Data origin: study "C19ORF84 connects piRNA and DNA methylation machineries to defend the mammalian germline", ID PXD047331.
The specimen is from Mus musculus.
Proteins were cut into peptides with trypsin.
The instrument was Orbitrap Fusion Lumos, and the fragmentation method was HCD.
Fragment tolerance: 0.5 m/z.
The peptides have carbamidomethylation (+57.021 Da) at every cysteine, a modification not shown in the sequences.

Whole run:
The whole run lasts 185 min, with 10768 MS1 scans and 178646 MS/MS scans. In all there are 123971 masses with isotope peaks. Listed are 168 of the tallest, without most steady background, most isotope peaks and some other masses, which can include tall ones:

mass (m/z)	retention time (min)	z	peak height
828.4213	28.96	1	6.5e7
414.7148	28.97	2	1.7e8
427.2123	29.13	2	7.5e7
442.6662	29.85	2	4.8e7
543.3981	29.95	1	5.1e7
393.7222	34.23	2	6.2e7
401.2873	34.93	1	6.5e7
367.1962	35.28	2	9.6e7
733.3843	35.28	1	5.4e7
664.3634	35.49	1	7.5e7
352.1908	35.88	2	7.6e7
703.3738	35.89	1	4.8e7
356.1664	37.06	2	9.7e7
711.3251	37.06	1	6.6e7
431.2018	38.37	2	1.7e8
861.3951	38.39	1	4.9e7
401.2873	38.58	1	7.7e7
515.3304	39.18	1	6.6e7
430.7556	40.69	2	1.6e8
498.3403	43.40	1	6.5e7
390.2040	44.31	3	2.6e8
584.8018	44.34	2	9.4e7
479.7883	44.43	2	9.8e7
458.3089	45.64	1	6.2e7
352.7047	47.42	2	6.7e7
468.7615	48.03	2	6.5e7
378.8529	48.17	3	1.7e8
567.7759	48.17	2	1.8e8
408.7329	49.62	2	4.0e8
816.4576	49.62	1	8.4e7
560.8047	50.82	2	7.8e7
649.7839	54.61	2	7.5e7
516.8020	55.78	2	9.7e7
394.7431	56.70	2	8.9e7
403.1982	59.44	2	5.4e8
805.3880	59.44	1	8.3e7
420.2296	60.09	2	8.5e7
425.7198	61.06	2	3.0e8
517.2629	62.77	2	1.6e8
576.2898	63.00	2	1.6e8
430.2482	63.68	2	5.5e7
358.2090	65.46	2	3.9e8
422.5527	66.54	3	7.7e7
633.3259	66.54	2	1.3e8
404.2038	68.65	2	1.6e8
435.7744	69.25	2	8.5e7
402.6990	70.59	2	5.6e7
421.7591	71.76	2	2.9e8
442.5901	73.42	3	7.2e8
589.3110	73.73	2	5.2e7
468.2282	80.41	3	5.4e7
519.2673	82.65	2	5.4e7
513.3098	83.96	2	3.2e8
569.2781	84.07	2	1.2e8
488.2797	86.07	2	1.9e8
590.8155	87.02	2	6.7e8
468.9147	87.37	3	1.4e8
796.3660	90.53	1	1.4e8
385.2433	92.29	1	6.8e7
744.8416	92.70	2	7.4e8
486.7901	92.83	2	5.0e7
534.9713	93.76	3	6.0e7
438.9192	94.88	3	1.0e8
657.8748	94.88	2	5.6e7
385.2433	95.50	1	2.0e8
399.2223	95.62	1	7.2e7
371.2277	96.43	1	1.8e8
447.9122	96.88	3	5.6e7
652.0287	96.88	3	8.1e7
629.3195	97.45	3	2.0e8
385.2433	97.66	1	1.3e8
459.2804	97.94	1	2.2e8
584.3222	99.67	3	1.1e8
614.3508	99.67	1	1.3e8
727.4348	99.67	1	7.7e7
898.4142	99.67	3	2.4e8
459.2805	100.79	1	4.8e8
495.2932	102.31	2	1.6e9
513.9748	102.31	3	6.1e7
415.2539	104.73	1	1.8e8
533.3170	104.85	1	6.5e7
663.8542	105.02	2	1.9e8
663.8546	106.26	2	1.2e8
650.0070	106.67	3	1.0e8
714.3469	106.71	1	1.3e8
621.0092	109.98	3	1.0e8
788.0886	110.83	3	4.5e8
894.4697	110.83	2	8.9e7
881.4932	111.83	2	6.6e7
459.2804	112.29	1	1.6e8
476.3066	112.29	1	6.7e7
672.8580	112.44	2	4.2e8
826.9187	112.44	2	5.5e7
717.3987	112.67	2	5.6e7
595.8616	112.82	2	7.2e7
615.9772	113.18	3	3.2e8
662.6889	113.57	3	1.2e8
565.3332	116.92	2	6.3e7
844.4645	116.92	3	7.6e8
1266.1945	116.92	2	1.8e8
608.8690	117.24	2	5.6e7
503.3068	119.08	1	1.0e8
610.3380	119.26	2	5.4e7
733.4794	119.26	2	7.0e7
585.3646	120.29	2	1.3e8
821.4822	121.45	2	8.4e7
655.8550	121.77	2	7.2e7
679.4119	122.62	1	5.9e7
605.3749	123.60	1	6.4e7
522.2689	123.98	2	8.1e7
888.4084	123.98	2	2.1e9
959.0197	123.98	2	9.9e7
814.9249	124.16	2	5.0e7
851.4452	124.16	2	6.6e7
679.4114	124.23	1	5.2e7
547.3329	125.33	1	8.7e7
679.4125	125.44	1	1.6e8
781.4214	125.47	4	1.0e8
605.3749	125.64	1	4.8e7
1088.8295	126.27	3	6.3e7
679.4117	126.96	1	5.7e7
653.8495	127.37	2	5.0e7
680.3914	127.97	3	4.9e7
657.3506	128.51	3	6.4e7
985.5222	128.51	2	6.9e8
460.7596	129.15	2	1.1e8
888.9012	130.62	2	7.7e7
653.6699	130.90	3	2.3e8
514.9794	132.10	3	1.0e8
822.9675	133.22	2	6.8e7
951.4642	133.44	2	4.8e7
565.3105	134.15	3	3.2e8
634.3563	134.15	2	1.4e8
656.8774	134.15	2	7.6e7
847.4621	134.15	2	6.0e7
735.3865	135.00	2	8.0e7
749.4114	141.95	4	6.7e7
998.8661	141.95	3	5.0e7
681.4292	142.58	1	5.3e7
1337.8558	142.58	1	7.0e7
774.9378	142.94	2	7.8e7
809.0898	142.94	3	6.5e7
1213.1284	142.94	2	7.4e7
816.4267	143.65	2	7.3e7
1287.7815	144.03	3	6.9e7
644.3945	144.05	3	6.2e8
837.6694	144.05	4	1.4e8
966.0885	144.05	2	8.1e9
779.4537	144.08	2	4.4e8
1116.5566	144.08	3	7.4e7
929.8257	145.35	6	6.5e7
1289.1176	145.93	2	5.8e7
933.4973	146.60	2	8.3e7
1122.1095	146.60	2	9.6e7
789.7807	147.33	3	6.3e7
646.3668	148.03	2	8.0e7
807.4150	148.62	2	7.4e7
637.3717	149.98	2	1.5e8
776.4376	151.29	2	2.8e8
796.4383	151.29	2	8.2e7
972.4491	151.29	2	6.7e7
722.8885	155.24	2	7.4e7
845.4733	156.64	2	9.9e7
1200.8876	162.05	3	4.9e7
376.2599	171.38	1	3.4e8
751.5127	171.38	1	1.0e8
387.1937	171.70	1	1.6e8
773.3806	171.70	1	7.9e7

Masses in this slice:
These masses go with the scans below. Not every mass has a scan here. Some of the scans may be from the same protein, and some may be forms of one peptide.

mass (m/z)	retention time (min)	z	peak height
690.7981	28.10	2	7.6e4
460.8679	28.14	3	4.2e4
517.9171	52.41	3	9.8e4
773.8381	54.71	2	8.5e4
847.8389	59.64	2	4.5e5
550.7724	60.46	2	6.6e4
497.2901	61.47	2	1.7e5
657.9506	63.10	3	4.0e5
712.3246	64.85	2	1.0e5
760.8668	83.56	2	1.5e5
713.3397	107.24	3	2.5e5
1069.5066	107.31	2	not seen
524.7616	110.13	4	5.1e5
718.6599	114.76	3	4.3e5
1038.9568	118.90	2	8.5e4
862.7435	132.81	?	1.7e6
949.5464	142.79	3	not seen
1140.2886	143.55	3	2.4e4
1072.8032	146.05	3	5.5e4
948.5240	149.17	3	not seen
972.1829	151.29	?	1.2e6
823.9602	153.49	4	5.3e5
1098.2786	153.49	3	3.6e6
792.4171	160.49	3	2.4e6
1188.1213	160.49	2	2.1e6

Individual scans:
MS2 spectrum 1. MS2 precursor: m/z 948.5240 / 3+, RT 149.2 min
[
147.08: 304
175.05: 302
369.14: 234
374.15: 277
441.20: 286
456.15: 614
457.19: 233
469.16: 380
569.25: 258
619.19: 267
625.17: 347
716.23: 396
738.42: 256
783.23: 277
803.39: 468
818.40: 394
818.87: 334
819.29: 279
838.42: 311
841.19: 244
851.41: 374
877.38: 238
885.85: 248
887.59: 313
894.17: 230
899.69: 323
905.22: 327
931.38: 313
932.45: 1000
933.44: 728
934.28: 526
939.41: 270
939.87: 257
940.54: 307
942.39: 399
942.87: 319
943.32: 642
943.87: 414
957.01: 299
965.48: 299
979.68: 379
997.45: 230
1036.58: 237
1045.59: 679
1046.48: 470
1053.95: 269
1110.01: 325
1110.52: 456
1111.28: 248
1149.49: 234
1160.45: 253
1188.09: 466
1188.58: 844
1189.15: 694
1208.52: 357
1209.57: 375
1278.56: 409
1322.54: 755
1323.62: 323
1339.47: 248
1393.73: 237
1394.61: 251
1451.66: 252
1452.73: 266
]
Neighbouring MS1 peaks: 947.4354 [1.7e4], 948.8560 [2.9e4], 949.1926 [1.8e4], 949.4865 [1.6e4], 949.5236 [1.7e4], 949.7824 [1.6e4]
Likeliest peptide: LAFHGVLLQGLEDKNYIESFLPALR 0.99
Source protein: Selenocysteine-specific elongation factor (Eefsec, Q9JHW4)
Matched peaks: 175.05 is y1, 456.15 is y4, 569.25 is y5, 716.23 is y6, 803.39 is y7, 932.45 is y8, 1045.59 is y9, 1208.52 is y10, 1322.54 is y11, 783.23 is y13^2, 997.45 is y17^2, 1053.95 is y18^2, 1110.52 is y19^2, 1188.58 is y21^2, 469.16 is b4, 625.17 is b6, 738.42 is b7, 851.41 is b8, 1036.58 is b10, 1149.49 is b11, 1393.73 is b13, 818.40 is b15^2, 899.69 is b16^2, 957.01 is b17^2, 441.20 is a4, 1278.56 is b23^2 or b12, 942.39 is p-H2O^3, 457.19 is y4 isotope, 933.44 is y8 isotope, 1046.48 is y9 isotope, 1323.62 is y11 isotope, 1394.61 is b13 isotope

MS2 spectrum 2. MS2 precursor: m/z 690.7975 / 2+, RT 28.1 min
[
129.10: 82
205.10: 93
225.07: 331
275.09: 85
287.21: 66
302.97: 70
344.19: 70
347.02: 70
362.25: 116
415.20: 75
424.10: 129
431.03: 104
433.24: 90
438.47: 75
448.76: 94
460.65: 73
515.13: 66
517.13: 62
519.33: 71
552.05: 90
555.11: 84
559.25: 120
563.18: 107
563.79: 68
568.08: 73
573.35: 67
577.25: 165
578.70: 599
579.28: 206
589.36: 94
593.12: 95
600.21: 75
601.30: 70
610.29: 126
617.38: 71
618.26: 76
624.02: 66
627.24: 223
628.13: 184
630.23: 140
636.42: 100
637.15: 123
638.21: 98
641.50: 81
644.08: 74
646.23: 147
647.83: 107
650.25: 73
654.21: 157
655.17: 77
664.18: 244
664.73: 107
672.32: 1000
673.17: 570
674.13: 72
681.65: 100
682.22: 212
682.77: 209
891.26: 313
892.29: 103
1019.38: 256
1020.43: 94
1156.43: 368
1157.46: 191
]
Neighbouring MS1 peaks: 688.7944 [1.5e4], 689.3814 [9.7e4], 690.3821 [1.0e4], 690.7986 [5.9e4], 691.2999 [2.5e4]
Likeliest peptide: SHHQSEGQGERE 0.99
Source protein: Zinc finger protein 575 (Znf575, Q3TXZ1)
Matched peaks: 433.24 is y3, 618.26 is y5, 891.26 is y8, 1019.38 is y9, 1156.43 is y10, 578.70 is y10^2, 225.07 is b2, 362.25 is b3, 577.25 is b5, 617.38 is b11^2, 287.21 is y2-NH3, 415.20 is y3-H2O, 600.21 is y5-H2O, 344.19 is b3-H2O, 559.25 is b5-H2O, 681.65 is p-H2O^2, 892.29 is y8 isotope, 1020.43 is y9 isotope, 1157.46 is y10 isotope

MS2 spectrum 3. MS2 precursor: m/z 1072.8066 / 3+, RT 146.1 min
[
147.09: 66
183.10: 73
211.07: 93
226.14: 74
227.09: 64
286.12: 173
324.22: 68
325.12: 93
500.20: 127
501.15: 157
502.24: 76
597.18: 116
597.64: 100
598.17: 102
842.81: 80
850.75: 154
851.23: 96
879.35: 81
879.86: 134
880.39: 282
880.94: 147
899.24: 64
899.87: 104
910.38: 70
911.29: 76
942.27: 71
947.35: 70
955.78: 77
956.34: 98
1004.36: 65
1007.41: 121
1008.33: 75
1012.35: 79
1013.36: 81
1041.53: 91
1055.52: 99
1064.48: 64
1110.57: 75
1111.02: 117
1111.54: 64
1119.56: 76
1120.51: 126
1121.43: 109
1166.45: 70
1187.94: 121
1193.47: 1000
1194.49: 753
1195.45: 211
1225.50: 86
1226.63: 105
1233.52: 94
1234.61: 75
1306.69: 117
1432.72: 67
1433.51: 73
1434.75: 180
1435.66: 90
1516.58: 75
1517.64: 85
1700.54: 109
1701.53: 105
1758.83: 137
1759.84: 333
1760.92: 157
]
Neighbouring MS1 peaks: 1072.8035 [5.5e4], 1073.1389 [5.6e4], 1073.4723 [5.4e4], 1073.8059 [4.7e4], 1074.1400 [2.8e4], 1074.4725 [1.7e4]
Likeliest peptide: NPDDDAHGPWCYTGNPLIPWDYCPISR 0.60; other 0.40
Source protein: Hepatocyte growth factor (Hgf, Q08048), if the peptide is right
Matched peaks: 910.38 is y7, 1193.47 is y9, 597.18 is y9^2, 1306.69 is y10, 1516.58 is y12, 1226.63 is y20^2, 1700.54 is b15, 850.75 is b15^2, 899.24 is b16^2, 956.34 is b17^2, 1012.35 is b18^2, 1194.49 is y9 isotope, 1517.64 is y12 isotope, 1701.53 is b15 isotope

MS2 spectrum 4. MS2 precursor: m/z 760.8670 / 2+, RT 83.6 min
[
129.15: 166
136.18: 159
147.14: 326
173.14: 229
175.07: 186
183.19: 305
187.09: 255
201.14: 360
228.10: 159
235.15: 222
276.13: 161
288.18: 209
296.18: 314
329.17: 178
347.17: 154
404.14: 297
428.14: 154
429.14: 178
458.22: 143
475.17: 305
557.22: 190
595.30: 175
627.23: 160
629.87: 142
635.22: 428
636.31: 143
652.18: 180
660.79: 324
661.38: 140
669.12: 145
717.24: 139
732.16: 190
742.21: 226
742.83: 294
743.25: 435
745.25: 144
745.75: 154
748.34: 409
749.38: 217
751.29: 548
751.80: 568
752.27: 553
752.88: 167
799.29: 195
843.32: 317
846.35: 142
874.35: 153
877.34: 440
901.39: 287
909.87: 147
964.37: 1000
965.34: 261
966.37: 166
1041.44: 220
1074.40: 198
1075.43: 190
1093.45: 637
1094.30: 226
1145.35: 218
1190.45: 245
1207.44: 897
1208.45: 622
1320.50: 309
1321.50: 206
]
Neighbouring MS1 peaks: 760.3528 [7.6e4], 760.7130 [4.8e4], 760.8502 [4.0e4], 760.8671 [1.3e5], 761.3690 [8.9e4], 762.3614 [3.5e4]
Likeliest peptide: VTLNESELCAGAEK 0.99
Source protein: Hepatocyte growth factor (Hgf, Q08048)
Matched peaks: 147.14 is y1, 276.13 is y2, 347.17 is y3, 404.14 is y4, 475.17 is y5, 635.22 is y6, 748.34 is y7, 877.34 is y8, 964.37 is y9, 1093.45 is y10, 1207.44 is y11, 1320.50 is y12, 660.79 is y12^2, 201.14 is b2, 428.14 is b4, 557.22 is b5, 329.17 is y3-H2O, 458.22 is y5-NH3, 1190.45 is y11-NH3, 296.18 is b3-H2O, 627.23 is b6-NH3, 173.14 is a2, 751.80 is p-H2O^2, 636.31 is y6 isotope, 749.38 is y7 isotope, 965.34 is y9 isotope, 1094.30 is y10 isotope, 1208.45 is y11 isotope, 1321.50 is y12 isotope

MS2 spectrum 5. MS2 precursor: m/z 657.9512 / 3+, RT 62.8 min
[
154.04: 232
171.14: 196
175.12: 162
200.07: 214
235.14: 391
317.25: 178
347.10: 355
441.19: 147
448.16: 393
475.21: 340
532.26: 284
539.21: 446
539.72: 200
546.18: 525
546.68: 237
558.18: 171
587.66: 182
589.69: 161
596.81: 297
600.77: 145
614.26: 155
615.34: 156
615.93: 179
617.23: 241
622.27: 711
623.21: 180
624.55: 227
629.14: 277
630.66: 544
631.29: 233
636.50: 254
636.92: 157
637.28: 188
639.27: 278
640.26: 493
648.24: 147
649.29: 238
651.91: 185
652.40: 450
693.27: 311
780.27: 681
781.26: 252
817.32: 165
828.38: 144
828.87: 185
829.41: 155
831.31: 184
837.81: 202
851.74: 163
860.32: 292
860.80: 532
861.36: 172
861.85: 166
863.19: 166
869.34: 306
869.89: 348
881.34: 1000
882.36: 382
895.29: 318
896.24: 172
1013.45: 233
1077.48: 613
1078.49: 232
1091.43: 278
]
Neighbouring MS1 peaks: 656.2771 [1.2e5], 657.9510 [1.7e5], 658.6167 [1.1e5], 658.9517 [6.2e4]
Likeliest peptide: SMQM(+31.99)FHTPVTSAM(+15.99)QGDR 0.55; SM(+31.99)QMFHTPVTSAM(+15.99)QGDR 0.30; other 0.15
Localization is not certain.
Source protein: Selenocysteine-specific elongation factor (Eefsec, Q9JHW4)
Matched peaks (top candidate): 175.12 is y1, 475.21 is y4, 622.27 is y5, 693.27 is y6, 780.27 is y7, 881.34 is y8, 441.19 is y8^2, 1077.48 is y10, 539.21 is y10^2, 589.69 is y11^2, 895.29 is b7, 448.16 is b7^2, 1091.43 is b9, 546.18 is b9^2, 596.81 is b10^2, 640.26 is b11^2, 649.29 is y12-H2O^2, 639.27 is b5-H2O, 631.29 is b11-H2O^2, 347.10 is y3 or b3, 629.14 is y16^3 or a5, 651.91 is p-H2O^3, 623.21 is y5 isotope, 781.26 is y7 isotope, 882.36 is y8 isotope, 896.24 is b7 isotope, 1078.49 is y10 isotope

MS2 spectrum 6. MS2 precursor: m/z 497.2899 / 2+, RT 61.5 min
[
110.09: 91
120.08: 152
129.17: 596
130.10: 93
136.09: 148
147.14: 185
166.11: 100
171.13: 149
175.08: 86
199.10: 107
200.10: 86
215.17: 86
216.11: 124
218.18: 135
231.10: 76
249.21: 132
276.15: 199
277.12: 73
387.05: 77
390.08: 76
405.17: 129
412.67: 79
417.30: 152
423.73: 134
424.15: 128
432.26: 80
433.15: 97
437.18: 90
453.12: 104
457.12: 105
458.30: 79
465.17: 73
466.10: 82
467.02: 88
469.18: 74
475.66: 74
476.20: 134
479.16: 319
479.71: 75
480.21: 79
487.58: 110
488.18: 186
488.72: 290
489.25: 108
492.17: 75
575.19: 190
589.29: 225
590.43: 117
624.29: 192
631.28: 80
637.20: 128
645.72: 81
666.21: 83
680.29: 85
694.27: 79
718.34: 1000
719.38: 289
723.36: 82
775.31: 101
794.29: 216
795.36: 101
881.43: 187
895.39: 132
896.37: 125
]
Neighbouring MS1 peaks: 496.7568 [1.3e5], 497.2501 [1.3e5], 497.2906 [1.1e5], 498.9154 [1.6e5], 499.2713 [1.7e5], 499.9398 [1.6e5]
Likeliest peptide: FKSINKEK 0.95
Source protein: Nuclear receptor coactivator 7 (Ncoa7, Q6DFV7)
Matched peaks: 147.14 is y1, 631.28 is y5, 718.34 is y6, 423.73 is y7^2, 476.20 is b4, 129.17 is y1-H2O, 276.15 is y2 or b2, 488.18 is p-H2O^2, 719.38 is y6 isotope

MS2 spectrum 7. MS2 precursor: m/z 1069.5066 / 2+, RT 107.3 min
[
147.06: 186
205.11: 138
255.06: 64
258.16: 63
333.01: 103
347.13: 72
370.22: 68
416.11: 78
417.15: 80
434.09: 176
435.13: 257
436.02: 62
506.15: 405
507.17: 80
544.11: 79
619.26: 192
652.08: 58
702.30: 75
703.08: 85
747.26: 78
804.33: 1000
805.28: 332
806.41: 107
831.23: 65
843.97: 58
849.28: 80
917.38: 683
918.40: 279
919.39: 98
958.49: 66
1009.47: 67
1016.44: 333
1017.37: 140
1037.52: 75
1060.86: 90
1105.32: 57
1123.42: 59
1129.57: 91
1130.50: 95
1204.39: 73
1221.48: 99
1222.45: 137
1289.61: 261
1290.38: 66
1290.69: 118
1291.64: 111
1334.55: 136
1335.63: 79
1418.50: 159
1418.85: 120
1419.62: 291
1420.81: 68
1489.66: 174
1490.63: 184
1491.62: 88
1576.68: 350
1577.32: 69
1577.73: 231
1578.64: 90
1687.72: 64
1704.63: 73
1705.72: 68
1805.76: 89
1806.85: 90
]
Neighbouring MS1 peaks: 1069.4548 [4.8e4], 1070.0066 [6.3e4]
Likeliest peptide: GM(+15.99)QTQSAECLVIGQIACQK 0.99
Source protein: Selenocysteine-specific elongation factor (Eefsec, Q9JHW4)
Matched peaks: 147.06 is y1, 435.13 is y3, 506.15 is y4, 619.26 is y5, 747.26 is y6, 804.33 is y7, 917.38 is y8, 1016.44 is y9, 1129.57 is y10, 1289.61 is y11, 1418.50 is y12, 1489.66 is y13, 1576.68 is y14, 1704.63 is y15, 1805.76 is y16, 205.11 is b2, 333.01 is b3, 434.09 is b4, 849.28 is b8, 1009.47 is b9, 1221.48 is b11, 1334.55 is b12, 258.16 is y2-NH3, 1687.72 is y15-NH3, 843.97 is y15-H2O^2, 958.49 is y17-H2O^2, 416.11 is b4-H2O, 544.11 is b5-H2O, 702.30 is b7-H2O, 703.08 is b7-NH3, 831.23 is b8-H2O, 1105.32 is b10-NH3, 1204.39 is b11-NH3, 417.15 is y3-H2O or b4-NH3, 436.02 is y3 isotope, 507.17 is y4 isotope, 805.28 is y7 isotope, 918.40 is y8 isotope, 1017.37 is y9 isotope, 1335.63 is b12 isotope, 1490.63 is y13 isotope, 1705.72 is y15 isotope, 1806.85 is y16 isotope

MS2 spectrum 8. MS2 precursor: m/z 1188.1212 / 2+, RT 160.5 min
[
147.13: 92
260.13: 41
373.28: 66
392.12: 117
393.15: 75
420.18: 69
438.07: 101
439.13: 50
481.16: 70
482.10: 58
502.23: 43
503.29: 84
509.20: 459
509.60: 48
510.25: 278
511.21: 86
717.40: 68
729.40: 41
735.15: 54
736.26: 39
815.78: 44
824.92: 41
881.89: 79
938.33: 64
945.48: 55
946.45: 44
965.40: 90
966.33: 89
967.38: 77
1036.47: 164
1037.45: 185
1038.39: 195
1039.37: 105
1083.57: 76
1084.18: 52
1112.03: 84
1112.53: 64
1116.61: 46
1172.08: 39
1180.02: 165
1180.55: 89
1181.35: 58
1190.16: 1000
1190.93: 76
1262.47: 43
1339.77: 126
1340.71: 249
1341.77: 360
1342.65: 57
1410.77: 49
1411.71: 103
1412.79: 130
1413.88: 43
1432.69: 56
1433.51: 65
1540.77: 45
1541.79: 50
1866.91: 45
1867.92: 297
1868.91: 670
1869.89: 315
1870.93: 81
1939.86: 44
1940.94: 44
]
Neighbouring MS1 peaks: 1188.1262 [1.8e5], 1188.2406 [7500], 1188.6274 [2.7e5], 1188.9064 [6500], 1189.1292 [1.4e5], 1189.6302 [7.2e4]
Likeliest peptide: PGGPEAPETEAPQGISELIELLK 0.90
Source protein: Selenocysteine-specific elongation factor (Eefsec, Q9JHW4)
Matched peaks: 147.13 is y1, 260.13 is y2, 373.28 is y3, 502.23 is y4, 1339.77 is y12, 1410.77 is y13, 1866.91 is y17, 438.07 is b5, 509.20 is b6, 965.40 is b10, 1036.47 is b11, 420.18 is b5-H2O, 717.40 is b8-H2O, 481.16 is a6, 1180.02 is p-NH3^2

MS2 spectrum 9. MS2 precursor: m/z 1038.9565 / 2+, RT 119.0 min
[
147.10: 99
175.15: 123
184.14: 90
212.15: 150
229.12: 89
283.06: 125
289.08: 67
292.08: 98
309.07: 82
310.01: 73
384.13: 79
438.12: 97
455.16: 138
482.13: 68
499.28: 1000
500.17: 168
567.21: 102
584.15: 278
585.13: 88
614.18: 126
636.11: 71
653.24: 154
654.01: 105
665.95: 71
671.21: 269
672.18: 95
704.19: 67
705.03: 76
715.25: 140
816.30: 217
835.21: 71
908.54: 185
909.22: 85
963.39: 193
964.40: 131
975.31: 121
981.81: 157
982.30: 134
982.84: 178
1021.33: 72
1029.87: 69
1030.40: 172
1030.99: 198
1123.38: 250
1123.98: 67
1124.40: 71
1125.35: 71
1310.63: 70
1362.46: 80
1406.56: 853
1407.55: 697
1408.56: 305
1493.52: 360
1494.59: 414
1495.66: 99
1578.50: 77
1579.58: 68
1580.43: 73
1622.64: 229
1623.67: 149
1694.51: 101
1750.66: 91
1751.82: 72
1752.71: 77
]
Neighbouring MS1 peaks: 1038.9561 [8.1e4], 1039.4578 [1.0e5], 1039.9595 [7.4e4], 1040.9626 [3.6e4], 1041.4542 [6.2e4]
Likeliest peptide: NPDGAESPWCFTTDPNIR 0.99
Source protein: Hepatocyte growth factor (Hgf, Q08048)
Matched peaks: 175.15 is y1, 499.28 is y4, 614.18 is y5, 715.25 is y6, 816.30 is y7, 963.39 is y8, 1123.38 is y9, 1406.56 is y11, 1493.52 is y12, 1622.64 is y13, 1750.66 is y15, 981.81 is y17^2, 212.15 is b2, 455.16 is b5, 584.15 is b6, 671.21 is b7, 1362.46 is b12, 1578.50 is b14, 482.13 is y4-NH3, 309.07 is b3-H2O, 438.12 is b5-NH3, 567.21 is b6-NH3, 653.24 is b7-H2O, 184.14 is a2, 1029.87 is p-H2O^2, 500.17 is y4 isotope, 585.13 is b6 isotope, 672.18 is b7 isotope, 964.40 is y8 isotope, 1407.55 is y11 isotope, 1494.59 is y12 isotope, 1579.58 is b14 isotope, 1623.67 is y13 isotope, 1751.82 is y15 isotope

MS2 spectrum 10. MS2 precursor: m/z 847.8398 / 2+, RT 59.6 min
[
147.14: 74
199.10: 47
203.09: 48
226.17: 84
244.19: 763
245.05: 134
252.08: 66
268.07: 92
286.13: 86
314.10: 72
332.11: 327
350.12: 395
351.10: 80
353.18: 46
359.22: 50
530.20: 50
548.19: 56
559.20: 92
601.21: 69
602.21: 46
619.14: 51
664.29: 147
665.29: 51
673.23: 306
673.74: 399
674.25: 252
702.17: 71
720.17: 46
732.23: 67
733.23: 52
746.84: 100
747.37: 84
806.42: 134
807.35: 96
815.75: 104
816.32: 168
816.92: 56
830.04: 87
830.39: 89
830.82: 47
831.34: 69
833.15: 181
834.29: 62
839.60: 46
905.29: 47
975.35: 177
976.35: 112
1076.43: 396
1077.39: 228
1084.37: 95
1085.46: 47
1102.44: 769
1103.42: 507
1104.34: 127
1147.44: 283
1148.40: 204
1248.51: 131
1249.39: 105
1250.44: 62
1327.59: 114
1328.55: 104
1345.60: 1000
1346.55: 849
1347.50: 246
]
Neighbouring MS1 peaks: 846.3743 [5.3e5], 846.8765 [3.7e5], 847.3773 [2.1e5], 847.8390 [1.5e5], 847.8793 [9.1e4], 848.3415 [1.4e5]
Likeliest peptide: DSM(+15.99)PTATEGDDEADPK 0.99
Source protein: Selenocysteine-specific elongation factor (Eefsec, Q9JHW4)
Matched peaks: 147.14 is y1, 244.19 is y2, 359.22 is y3, 559.20 is y5, 674.25 is y6, 975.35 is y9, 1076.43 is y10, 1147.44 is y11, 1248.51 is y12, 1345.60 is y13, 673.74 is y13^2, 746.84 is y14^2, 203.09 is b2, 350.12 is b3, 548.19 is b5, 619.14 is b6, 720.17 is b7, 226.17 is y2-H2O, 1327.59 is y13-H2O, 664.29 is y13-H2O^2, 332.11 is b3-H2O, 530.20 is b5-H2O, 601.21 is b6-H2O, 702.17 is b7-H2O, 351.10 is b3 isotope, 976.35 is y9 isotope, 1077.39 is y10 isotope, 1148.40 is y11 isotope, 1249.39 is y12 isotope, 1346.55 is y13 isotope

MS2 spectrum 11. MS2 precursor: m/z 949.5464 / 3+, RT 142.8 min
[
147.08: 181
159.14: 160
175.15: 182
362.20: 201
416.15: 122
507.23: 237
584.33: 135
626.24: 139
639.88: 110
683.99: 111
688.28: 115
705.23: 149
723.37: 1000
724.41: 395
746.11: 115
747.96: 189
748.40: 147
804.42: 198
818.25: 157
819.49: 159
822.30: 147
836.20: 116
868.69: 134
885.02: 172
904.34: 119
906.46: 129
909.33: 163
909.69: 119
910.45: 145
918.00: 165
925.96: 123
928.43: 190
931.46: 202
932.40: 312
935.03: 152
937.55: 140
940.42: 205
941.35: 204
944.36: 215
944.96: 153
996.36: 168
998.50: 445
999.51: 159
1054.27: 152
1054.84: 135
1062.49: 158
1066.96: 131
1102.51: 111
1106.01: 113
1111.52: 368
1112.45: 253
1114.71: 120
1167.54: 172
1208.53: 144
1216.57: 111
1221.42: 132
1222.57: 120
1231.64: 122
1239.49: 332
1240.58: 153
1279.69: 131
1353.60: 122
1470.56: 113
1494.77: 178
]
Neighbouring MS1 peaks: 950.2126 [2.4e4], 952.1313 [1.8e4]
Likeliest peptide: KAPPLPPALLPALSQLQDSGEPPLIQR 0.99
Source protein: Rho guanine nucleotide exchange factor 40 (Arhgef40, Q3UPH7)
Matched peaks: 416.15 is y3, 626.24 is y5, 723.37 is y6, 362.20 is y6^2, 909.33 is y8, 996.36 is y9, 1111.52 is y10, 1239.49 is y11, 507.23 is b5, 998.50 is b10, 1279.69 is b13, 683.99 is b14^2, 1494.77 is b15, 747.96 is b15^2, 804.42 is b16^2, 868.69 is b17^2, 925.96 is b18^2, 1062.49 is b21^2, 1216.57 is b24^2, 724.41 is y6 isotope, 999.51 is b10 isotope, 1112.45 is y10 isotope, 1240.58 is y11 isotope

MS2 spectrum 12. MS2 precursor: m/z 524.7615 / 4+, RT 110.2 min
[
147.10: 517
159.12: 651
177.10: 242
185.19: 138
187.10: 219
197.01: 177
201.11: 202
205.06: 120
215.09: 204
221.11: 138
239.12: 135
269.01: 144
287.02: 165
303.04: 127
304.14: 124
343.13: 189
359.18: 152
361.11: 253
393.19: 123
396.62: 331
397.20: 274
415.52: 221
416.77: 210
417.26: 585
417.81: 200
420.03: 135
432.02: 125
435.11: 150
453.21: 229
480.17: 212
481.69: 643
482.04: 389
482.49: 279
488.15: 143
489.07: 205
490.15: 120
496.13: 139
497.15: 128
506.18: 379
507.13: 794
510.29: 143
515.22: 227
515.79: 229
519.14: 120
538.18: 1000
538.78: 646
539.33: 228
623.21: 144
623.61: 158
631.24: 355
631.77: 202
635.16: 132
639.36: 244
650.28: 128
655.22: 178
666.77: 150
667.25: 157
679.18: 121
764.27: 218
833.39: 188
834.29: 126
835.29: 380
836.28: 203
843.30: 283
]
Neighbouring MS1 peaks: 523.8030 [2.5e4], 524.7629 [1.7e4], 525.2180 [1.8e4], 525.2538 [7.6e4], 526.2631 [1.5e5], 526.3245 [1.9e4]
Likeliest peptide: DLKDYEAWLGIHDVHER 0.99
Source protein: Hepatocyte growth factor (Hgf, Q08048)
Matched peaks: 655.22 is y5, 396.62 is y6^2, 481.69 is y8^2, 538.18 is y9^2, 631.24 is y10^2, 666.77 is y11^2, 635.16 is b5, 764.27 is b6, 835.29 is b7, 201.11 is a2, 159.12 is Imm-W, 836.28 is b7 isotope

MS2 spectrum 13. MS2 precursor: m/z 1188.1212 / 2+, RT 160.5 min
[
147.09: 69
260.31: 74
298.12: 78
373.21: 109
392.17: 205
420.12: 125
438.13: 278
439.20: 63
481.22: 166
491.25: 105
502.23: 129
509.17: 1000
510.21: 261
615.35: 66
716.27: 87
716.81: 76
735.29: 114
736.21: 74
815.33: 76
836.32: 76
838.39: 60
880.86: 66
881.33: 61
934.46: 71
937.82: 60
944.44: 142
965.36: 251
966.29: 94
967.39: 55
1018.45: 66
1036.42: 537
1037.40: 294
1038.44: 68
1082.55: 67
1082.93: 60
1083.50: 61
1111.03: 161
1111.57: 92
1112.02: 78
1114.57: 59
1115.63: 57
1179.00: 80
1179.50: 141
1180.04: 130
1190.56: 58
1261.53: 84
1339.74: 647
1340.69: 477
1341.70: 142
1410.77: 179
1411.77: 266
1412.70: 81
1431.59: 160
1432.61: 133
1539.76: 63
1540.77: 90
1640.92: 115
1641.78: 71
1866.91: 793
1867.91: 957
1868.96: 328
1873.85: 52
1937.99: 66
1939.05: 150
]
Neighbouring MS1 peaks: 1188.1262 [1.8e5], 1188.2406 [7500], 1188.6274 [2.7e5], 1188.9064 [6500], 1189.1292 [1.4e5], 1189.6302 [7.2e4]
Same precursor as scan 8 and at about the same time. Shared peaks include scan 8's b11, y1, y2, y3, y4, y12, y13 and y17.
Likeliest peptide: PGGPEAPETEAPQGISELIELLK 0.99
Source protein: Selenocysteine-specific elongation factor (Eefsec, Q9JHW4)
Matched peaks: 147.09 is y1, 260.31 is y2, 373.21 is y3, 502.23 is y4, 615.35 is y5, 944.44 is y8, 1114.57 is y10, 1339.74 is y12, 1410.77 is y13, 1539.76 is y14, 1640.92 is y15, 1866.91 is y17, 934.46 is y17^2, 1937.99 is y18, 1082.55 is y20^2, 1111.03 is y21^2, 438.13 is b5, 509.17 is b6, 735.29 is b8, 836.32 is b9, 965.36 is b10, 1036.42 is b11, 1261.53 is b13, 1431.59 is b15, 1873.85 is b19, 420.12 is b5-H2O, 491.25 is b6-H2O, 1018.45 is b11-H2O, 481.22 is a6, 1179.00 is p-H2O^2, 1180.04 is p-NH3^2, 439.20 is b5 isotope, 510.21 is b6 isotope, 966.29 is b10 isotope, 1037.40 is b11 isotope, 1340.69 is y12 isotope, 1432.61 is b15 isotope, 1641.78 is y15 isotope, 1867.91 is y17 isotope

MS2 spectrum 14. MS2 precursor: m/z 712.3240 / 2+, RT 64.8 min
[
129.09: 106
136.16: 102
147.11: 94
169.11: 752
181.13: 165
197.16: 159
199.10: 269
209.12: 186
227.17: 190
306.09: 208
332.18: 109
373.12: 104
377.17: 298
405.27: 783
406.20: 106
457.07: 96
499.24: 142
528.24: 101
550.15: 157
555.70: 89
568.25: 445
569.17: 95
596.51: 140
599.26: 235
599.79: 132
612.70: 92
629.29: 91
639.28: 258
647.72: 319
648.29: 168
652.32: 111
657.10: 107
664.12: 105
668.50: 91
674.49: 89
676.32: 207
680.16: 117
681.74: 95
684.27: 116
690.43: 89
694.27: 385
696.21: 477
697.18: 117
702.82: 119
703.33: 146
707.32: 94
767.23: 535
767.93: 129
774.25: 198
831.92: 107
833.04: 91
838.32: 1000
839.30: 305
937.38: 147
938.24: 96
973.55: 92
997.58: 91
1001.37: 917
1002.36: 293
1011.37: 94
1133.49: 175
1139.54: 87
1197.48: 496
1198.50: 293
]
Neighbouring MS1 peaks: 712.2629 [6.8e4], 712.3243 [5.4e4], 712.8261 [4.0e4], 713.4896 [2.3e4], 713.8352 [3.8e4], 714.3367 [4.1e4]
Likeliest peptide: EPPVYAAGSM(+15.99)EEK 0.99
Source protein: Zinc finger protein 512 (Znf512, Q69Z99)
Matched peaks: 147.11 is y1, 696.21 is y6, 767.23 is y7, 838.32 is y8, 1001.37 is y9, 1197.48 is y11, 599.26 is y11^2, 647.72 is y12^2, 227.17 is b2, 129.09 is y1-H2O, 209.12 is b2-H2O, 306.09 is b3-H2O, 568.25 is b5-H2O, 199.10 is a2, 629.29 is a6, 405.27 is y3 or b4-H2O, 639.28 is y5 or b6-H2O, 703.33 is p-H2O^2, 136.16 is Imm-Y, 569.17 is b5-H2O isotope, 697.18 is y6 isotope, 839.30 is y8 isotope, 1002.36 is y9 isotope, 1198.50 is y11 isotope

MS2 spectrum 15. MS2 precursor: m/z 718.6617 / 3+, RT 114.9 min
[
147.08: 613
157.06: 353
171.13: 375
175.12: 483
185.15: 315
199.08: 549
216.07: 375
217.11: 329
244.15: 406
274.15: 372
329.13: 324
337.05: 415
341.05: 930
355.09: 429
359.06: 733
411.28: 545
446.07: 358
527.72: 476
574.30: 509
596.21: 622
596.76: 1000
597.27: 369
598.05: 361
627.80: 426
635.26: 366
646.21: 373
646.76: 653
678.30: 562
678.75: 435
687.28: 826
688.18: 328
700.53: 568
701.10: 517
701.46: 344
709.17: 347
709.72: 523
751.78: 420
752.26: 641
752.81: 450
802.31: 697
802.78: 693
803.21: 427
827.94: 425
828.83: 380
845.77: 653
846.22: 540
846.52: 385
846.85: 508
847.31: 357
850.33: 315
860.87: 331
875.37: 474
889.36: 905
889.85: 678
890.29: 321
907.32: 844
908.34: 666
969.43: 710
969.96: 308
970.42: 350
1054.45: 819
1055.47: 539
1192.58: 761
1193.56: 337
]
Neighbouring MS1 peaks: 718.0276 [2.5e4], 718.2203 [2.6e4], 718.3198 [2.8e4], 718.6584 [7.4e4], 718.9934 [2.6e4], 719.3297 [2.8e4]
Likeliest peptide: ESCSSTFTSIM(+15.99)GYLYHVR 0.99
Source protein: Zinc finger protein 512 (Znf512, Q69Z99)
Matched peaks: 175.12 is y1, 274.15 is y2, 411.28 is y3, 574.30 is y4, 687.28 is y5, 850.33 is y6, 907.32 is y7, 1054.45 is y8, 627.80 is y10^2, 678.30 is y11^2, 752.26 is y12^2, 802.31 is y13^2, 845.77 is y14^2, 889.85 is y15^2, 969.43 is y16^2, 157.06 is y1-H2O, 688.18 is y5 isotope, 1055.47 is y8 isotope

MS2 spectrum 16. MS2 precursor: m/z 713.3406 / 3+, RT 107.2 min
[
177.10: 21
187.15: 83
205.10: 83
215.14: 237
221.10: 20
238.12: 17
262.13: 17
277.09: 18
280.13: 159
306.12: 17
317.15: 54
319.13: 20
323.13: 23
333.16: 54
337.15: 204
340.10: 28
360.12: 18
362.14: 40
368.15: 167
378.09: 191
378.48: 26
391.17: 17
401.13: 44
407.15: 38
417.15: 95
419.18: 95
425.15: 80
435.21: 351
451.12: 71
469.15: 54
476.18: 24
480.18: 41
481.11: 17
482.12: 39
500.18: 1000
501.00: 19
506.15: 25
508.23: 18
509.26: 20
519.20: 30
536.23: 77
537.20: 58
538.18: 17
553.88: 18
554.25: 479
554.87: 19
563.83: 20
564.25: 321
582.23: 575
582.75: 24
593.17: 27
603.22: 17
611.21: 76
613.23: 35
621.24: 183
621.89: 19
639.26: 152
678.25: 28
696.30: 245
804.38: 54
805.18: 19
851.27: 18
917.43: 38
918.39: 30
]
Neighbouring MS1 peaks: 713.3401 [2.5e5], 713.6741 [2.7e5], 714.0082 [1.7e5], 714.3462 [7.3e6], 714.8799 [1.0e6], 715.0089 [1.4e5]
The same neutral mass as scan 7, at another charge and at about the same time. Recurring here: scan 7's b2, b3, y3, y4, y7 and y8.
Likeliest peptide: GM(+15.99)QTQSAECLVIGQIACQK 0.90
Source protein: Selenocysteine-specific elongation factor (Eefsec, Q9JHW4)
Matched peaks: 435.21 is y3, 506.15 is y4, 804.38 is y7, 917.43 is y8, 205.10 is b2, 333.16 is b3, 425.15 is b8^2, 696.30 is b13^2, 187.15 is b2-H2O, 177.10 is a2, 621.24 is a6, 417.15 is b4-NH3 or y3-H2O, 805.18 is y7 isotope

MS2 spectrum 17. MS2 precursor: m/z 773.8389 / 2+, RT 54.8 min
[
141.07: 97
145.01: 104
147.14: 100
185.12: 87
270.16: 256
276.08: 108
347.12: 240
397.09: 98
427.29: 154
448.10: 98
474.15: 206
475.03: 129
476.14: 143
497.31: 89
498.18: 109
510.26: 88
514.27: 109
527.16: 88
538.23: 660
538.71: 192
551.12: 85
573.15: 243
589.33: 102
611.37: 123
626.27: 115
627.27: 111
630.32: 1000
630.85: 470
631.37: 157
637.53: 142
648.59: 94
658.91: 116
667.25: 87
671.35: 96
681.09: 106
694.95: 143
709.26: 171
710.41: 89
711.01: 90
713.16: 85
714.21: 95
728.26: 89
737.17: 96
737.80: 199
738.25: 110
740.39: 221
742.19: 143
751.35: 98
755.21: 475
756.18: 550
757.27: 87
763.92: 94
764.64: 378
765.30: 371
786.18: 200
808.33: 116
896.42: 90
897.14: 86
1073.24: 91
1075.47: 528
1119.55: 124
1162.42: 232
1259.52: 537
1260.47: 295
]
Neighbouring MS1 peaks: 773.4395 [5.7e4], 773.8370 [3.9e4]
Likeliest peptide: ASEPSPTCQDPETK 0.99
Source protein: Zinc finger protein 575 (Znf575, Q3TXZ1)
Matched peaks: 147.14 is y1, 474.15 is y4, 589.33 is y5, 1075.47 is y9, 538.23 is y9^2, 1162.42 is y10, 1259.52 is y11, 630.32 is y11^2, 694.95 is y12^2, 738.25 is y13^2, 1073.24 is b10, 141.07 is b2-H2O, 270.16 is b3-H2O, 551.12 is b6-H2O, 764.64 is p-H2O^2, 1260.47 is y11 isotope

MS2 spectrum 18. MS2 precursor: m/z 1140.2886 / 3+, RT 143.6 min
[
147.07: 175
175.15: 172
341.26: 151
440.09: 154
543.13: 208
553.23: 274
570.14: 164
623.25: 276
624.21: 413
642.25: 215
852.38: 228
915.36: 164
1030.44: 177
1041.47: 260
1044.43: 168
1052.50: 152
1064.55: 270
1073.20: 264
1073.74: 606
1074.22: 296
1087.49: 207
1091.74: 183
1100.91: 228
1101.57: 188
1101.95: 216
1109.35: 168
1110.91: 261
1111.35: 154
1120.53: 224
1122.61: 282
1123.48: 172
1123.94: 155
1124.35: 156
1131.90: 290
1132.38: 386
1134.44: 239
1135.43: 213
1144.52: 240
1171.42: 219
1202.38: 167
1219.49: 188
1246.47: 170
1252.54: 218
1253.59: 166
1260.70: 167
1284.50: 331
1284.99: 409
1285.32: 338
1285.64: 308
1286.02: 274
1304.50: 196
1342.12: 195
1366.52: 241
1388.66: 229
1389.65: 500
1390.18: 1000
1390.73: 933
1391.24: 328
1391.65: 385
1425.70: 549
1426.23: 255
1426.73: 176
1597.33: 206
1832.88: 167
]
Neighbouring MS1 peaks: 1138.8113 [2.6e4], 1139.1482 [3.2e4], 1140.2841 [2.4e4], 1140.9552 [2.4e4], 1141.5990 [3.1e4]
Likeliest peptide: NSPTGLAPLPALSPSALSPASTPHLPNLAAPSFPK 0.90
Source protein: Protein FAM193A (Fam193a, Q8CGI1)
Matched peaks: 147.07 is y1, 1041.47 is y10, 1388.66 is y13, 1052.50 is y21^2, 1100.91 is y22^2, 1144.52 is y23^2, 1284.99 is y26^2, 1390.18 is y28^2, 1425.70 is y29^2, 1073.74 is y33^3, 570.14 is b6, 1219.49 is b13, 1064.55 is b23^2, 1091.74 is y22-H2O^2, 440.09 is b5-NH3, 553.23 is b6-NH3, 623.25 is b7-H2O, 624.21 is b7-NH3, 1134.44 is p-H2O^3

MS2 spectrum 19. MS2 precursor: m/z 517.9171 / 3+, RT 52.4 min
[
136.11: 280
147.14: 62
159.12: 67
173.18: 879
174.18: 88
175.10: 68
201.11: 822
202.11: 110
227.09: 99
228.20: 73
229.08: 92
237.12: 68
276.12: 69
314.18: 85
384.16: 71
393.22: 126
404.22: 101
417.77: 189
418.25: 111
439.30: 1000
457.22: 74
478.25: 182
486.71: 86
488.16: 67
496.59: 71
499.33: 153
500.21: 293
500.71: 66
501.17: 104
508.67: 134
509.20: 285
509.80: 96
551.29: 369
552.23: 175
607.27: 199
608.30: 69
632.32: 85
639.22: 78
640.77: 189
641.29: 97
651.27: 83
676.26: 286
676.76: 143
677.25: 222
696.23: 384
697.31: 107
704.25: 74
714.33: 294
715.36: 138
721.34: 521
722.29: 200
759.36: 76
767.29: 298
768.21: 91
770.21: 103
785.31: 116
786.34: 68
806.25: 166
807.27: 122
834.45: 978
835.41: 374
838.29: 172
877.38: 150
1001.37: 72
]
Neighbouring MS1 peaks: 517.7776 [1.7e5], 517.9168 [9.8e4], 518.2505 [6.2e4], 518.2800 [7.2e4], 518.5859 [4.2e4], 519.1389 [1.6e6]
Relative to scan 14, the neutral mass is about 128.10 Da heavier. Shared peaks include scan 14's y1, y6, y7, y8 and y9.
Likeliest peptide: KEPPVYAAGSM(+15.99)EEK 0.99
Source protein: Zinc finger protein 512 (Znf512, Q69Z99)
Matched peaks: 147.14 is y1, 276.12 is y2, 552.23 is y4, 696.23 is y6, 767.29 is y7, 838.29 is y8, 1001.37 is y9, 551.29 is b5, 714.33 is b6, 785.31 is b7, 393.22 is b7^2, 457.22 is b9^2, 500.71 is b10^2, 136.11 is Imm-Y, 715.36 is b6 isotope, 768.21 is y7 isotope, 786.34 is b7 isotope

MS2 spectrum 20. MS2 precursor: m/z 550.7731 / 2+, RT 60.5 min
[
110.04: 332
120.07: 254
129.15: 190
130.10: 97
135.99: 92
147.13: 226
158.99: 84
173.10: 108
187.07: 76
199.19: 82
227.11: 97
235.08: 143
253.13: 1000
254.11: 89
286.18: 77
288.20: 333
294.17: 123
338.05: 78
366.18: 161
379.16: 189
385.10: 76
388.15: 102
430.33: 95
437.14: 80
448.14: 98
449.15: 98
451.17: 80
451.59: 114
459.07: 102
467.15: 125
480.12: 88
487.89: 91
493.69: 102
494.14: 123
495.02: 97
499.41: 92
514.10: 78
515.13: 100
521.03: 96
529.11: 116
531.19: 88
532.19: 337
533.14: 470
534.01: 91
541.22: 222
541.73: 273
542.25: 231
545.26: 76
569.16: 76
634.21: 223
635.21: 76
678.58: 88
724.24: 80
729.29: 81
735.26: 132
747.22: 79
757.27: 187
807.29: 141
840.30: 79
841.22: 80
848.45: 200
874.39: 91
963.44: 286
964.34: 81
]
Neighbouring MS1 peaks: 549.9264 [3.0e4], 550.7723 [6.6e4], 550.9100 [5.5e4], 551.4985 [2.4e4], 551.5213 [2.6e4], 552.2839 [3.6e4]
Likeliest peptide: HDITPENFK 0.99
Source protein: Hepatocyte growth factor (Hgf, Q08048)
Matched peaks: 147.13 is y1, 294.17 is y2, 634.21 is y5, 735.26 is y6, 848.45 is y7, 963.44 is y8, 253.13 is b2, 366.18 is b3, 467.15 is b4, 807.29 is b7, 129.15 is y1-H2O, 235.08 is b2-H2O, 449.15 is b4-H2O, 541.73 is p-H2O^2, 120.07 is Imm-F, 635.21 is y5 isotope, 964.34 is y8 isotope

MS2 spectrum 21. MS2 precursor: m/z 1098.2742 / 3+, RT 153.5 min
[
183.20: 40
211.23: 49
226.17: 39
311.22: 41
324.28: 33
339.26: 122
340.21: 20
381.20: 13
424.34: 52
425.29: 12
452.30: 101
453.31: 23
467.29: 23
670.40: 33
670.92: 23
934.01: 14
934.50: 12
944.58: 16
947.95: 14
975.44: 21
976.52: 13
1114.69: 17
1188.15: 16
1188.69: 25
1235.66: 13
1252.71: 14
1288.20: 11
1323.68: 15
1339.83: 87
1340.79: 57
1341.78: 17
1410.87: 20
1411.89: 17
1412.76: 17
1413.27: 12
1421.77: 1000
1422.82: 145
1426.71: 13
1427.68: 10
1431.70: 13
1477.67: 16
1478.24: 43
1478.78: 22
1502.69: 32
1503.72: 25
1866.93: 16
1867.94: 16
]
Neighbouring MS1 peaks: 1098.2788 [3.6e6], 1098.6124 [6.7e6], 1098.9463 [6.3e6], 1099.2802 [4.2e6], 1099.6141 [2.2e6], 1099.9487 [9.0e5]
Relative to scan 13, the neutral mass is about 917.57 Da heavier. Shared peaks include scan 13's y8, y10, y12 and y13.
Likeliest peptide: GAPIIPVAAKPGGPEAPETEAPQGISELIELLK 0.90
Source protein: Selenocysteine-specific elongation factor (Eefsec, Q9JHW4)
Matched peaks: 944.58 is y8, 1114.69 is y10, 1339.83 is y12, 670.40 is y12^2, 1410.87 is y13, 1478.24 is y29^2, 226.17 is b3, 339.26 is b4, 452.30 is b5, 311.22 is a4, 424.34 is a5, 453.31 is b5 isotope, 1340.79 is y12 isotope, 1411.89 is y13 isotope

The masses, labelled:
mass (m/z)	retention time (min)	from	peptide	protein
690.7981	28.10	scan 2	SHHQSEGQGERE	Znf575
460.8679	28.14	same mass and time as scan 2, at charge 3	SHHQSEGQGERE	Znf575
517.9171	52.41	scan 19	KEPPVYAAGSM(+15.99)EEK	Znf512
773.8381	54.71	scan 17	ASEPSPTCQDPETK	Znf575
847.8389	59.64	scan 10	DSM(+15.99)PTATEGDDEADPK	Eefsec
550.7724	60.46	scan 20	HDITPENFK	Hgf
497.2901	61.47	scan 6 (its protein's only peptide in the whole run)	FKSINKEK	Ncoa7 (rests on one peptide)
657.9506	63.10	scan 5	SMQM(+31.99)FHTPVTSAM(+15.99)QGDR (site uncertain)	Eefsec
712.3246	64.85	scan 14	EPPVYAAGSM(+15.99)EEK	Znf512
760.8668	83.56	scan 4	VTLNESELCAGAEK	Hgf
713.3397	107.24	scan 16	GM(+15.99)QTQSAECLVIGQIACQK	Eefsec
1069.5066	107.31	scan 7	GM(+15.99)QTQSAECLVIGQIACQK	Eefsec
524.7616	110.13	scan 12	DLKDYEAWLGIHDVHER	Hgf
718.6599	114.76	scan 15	ESCSSTFTSIM(+15.99)GYLYHVR	Znf512
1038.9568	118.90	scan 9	NPDGAESPWCFTTDPNIR	Hgf
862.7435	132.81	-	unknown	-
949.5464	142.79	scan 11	KAPPLPPALLPALSQLQDSGEPPLIQR	Arhgef40
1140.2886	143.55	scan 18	NSPTGLAPLPALSPSALSPASTPHLPNLAAPSFPK	Fam193a
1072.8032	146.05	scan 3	NPDDDAHGPWCYTGNPLIPWDYCPISR (uncertain)	Hgf, if the peptide is right
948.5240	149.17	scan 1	LAFHGVLLQGLEDKNYIESFLPALR	Eefsec
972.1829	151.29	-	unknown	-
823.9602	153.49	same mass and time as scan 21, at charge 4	GAPIIPVAAKPGGPEAPETEAPQGISELIELLK	Eefsec
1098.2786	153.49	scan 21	GAPIIPVAAKPGGPEAPETEAPQGISELIELLK	Eefsec
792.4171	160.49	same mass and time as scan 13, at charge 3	PGGPEAPETEAPQGISELIELLK	Eefsec
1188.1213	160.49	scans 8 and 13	PGGPEAPETEAPQGISELIELLK	Eefsec

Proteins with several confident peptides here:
- Scans 1, 5, 7, 8, 10, 13, 16 and 21: 6 peptides of Selenocysteine-specific elongation factor (Eefsec, Q9JHW4). These scans cover residues 108-126, 164-196, 255-271, 369-384 and 431-455 of its 583 residues.
- Scans 2 and 17: 2 peptides of Zinc finger protein 575 (Znf575, Q3TXZ1). These scans cover residues 12-25 and 228-239 of its 239 residues.
- Scans 4, 9, 12 and 20: 4 peptides of Hepatocyte growth factor (Hgf, Q08048). These scans cover residues 338-346, 357-374, 543-559 and 653-666 of its 728 residues. Scan 3 may belong here too.
- Scans 14, 15 and 19: 3 peptides of Zinc finger protein 512 (Znf512, Q69Z99). These scans cover residues 148-161 and 259-276 of its 562 residues.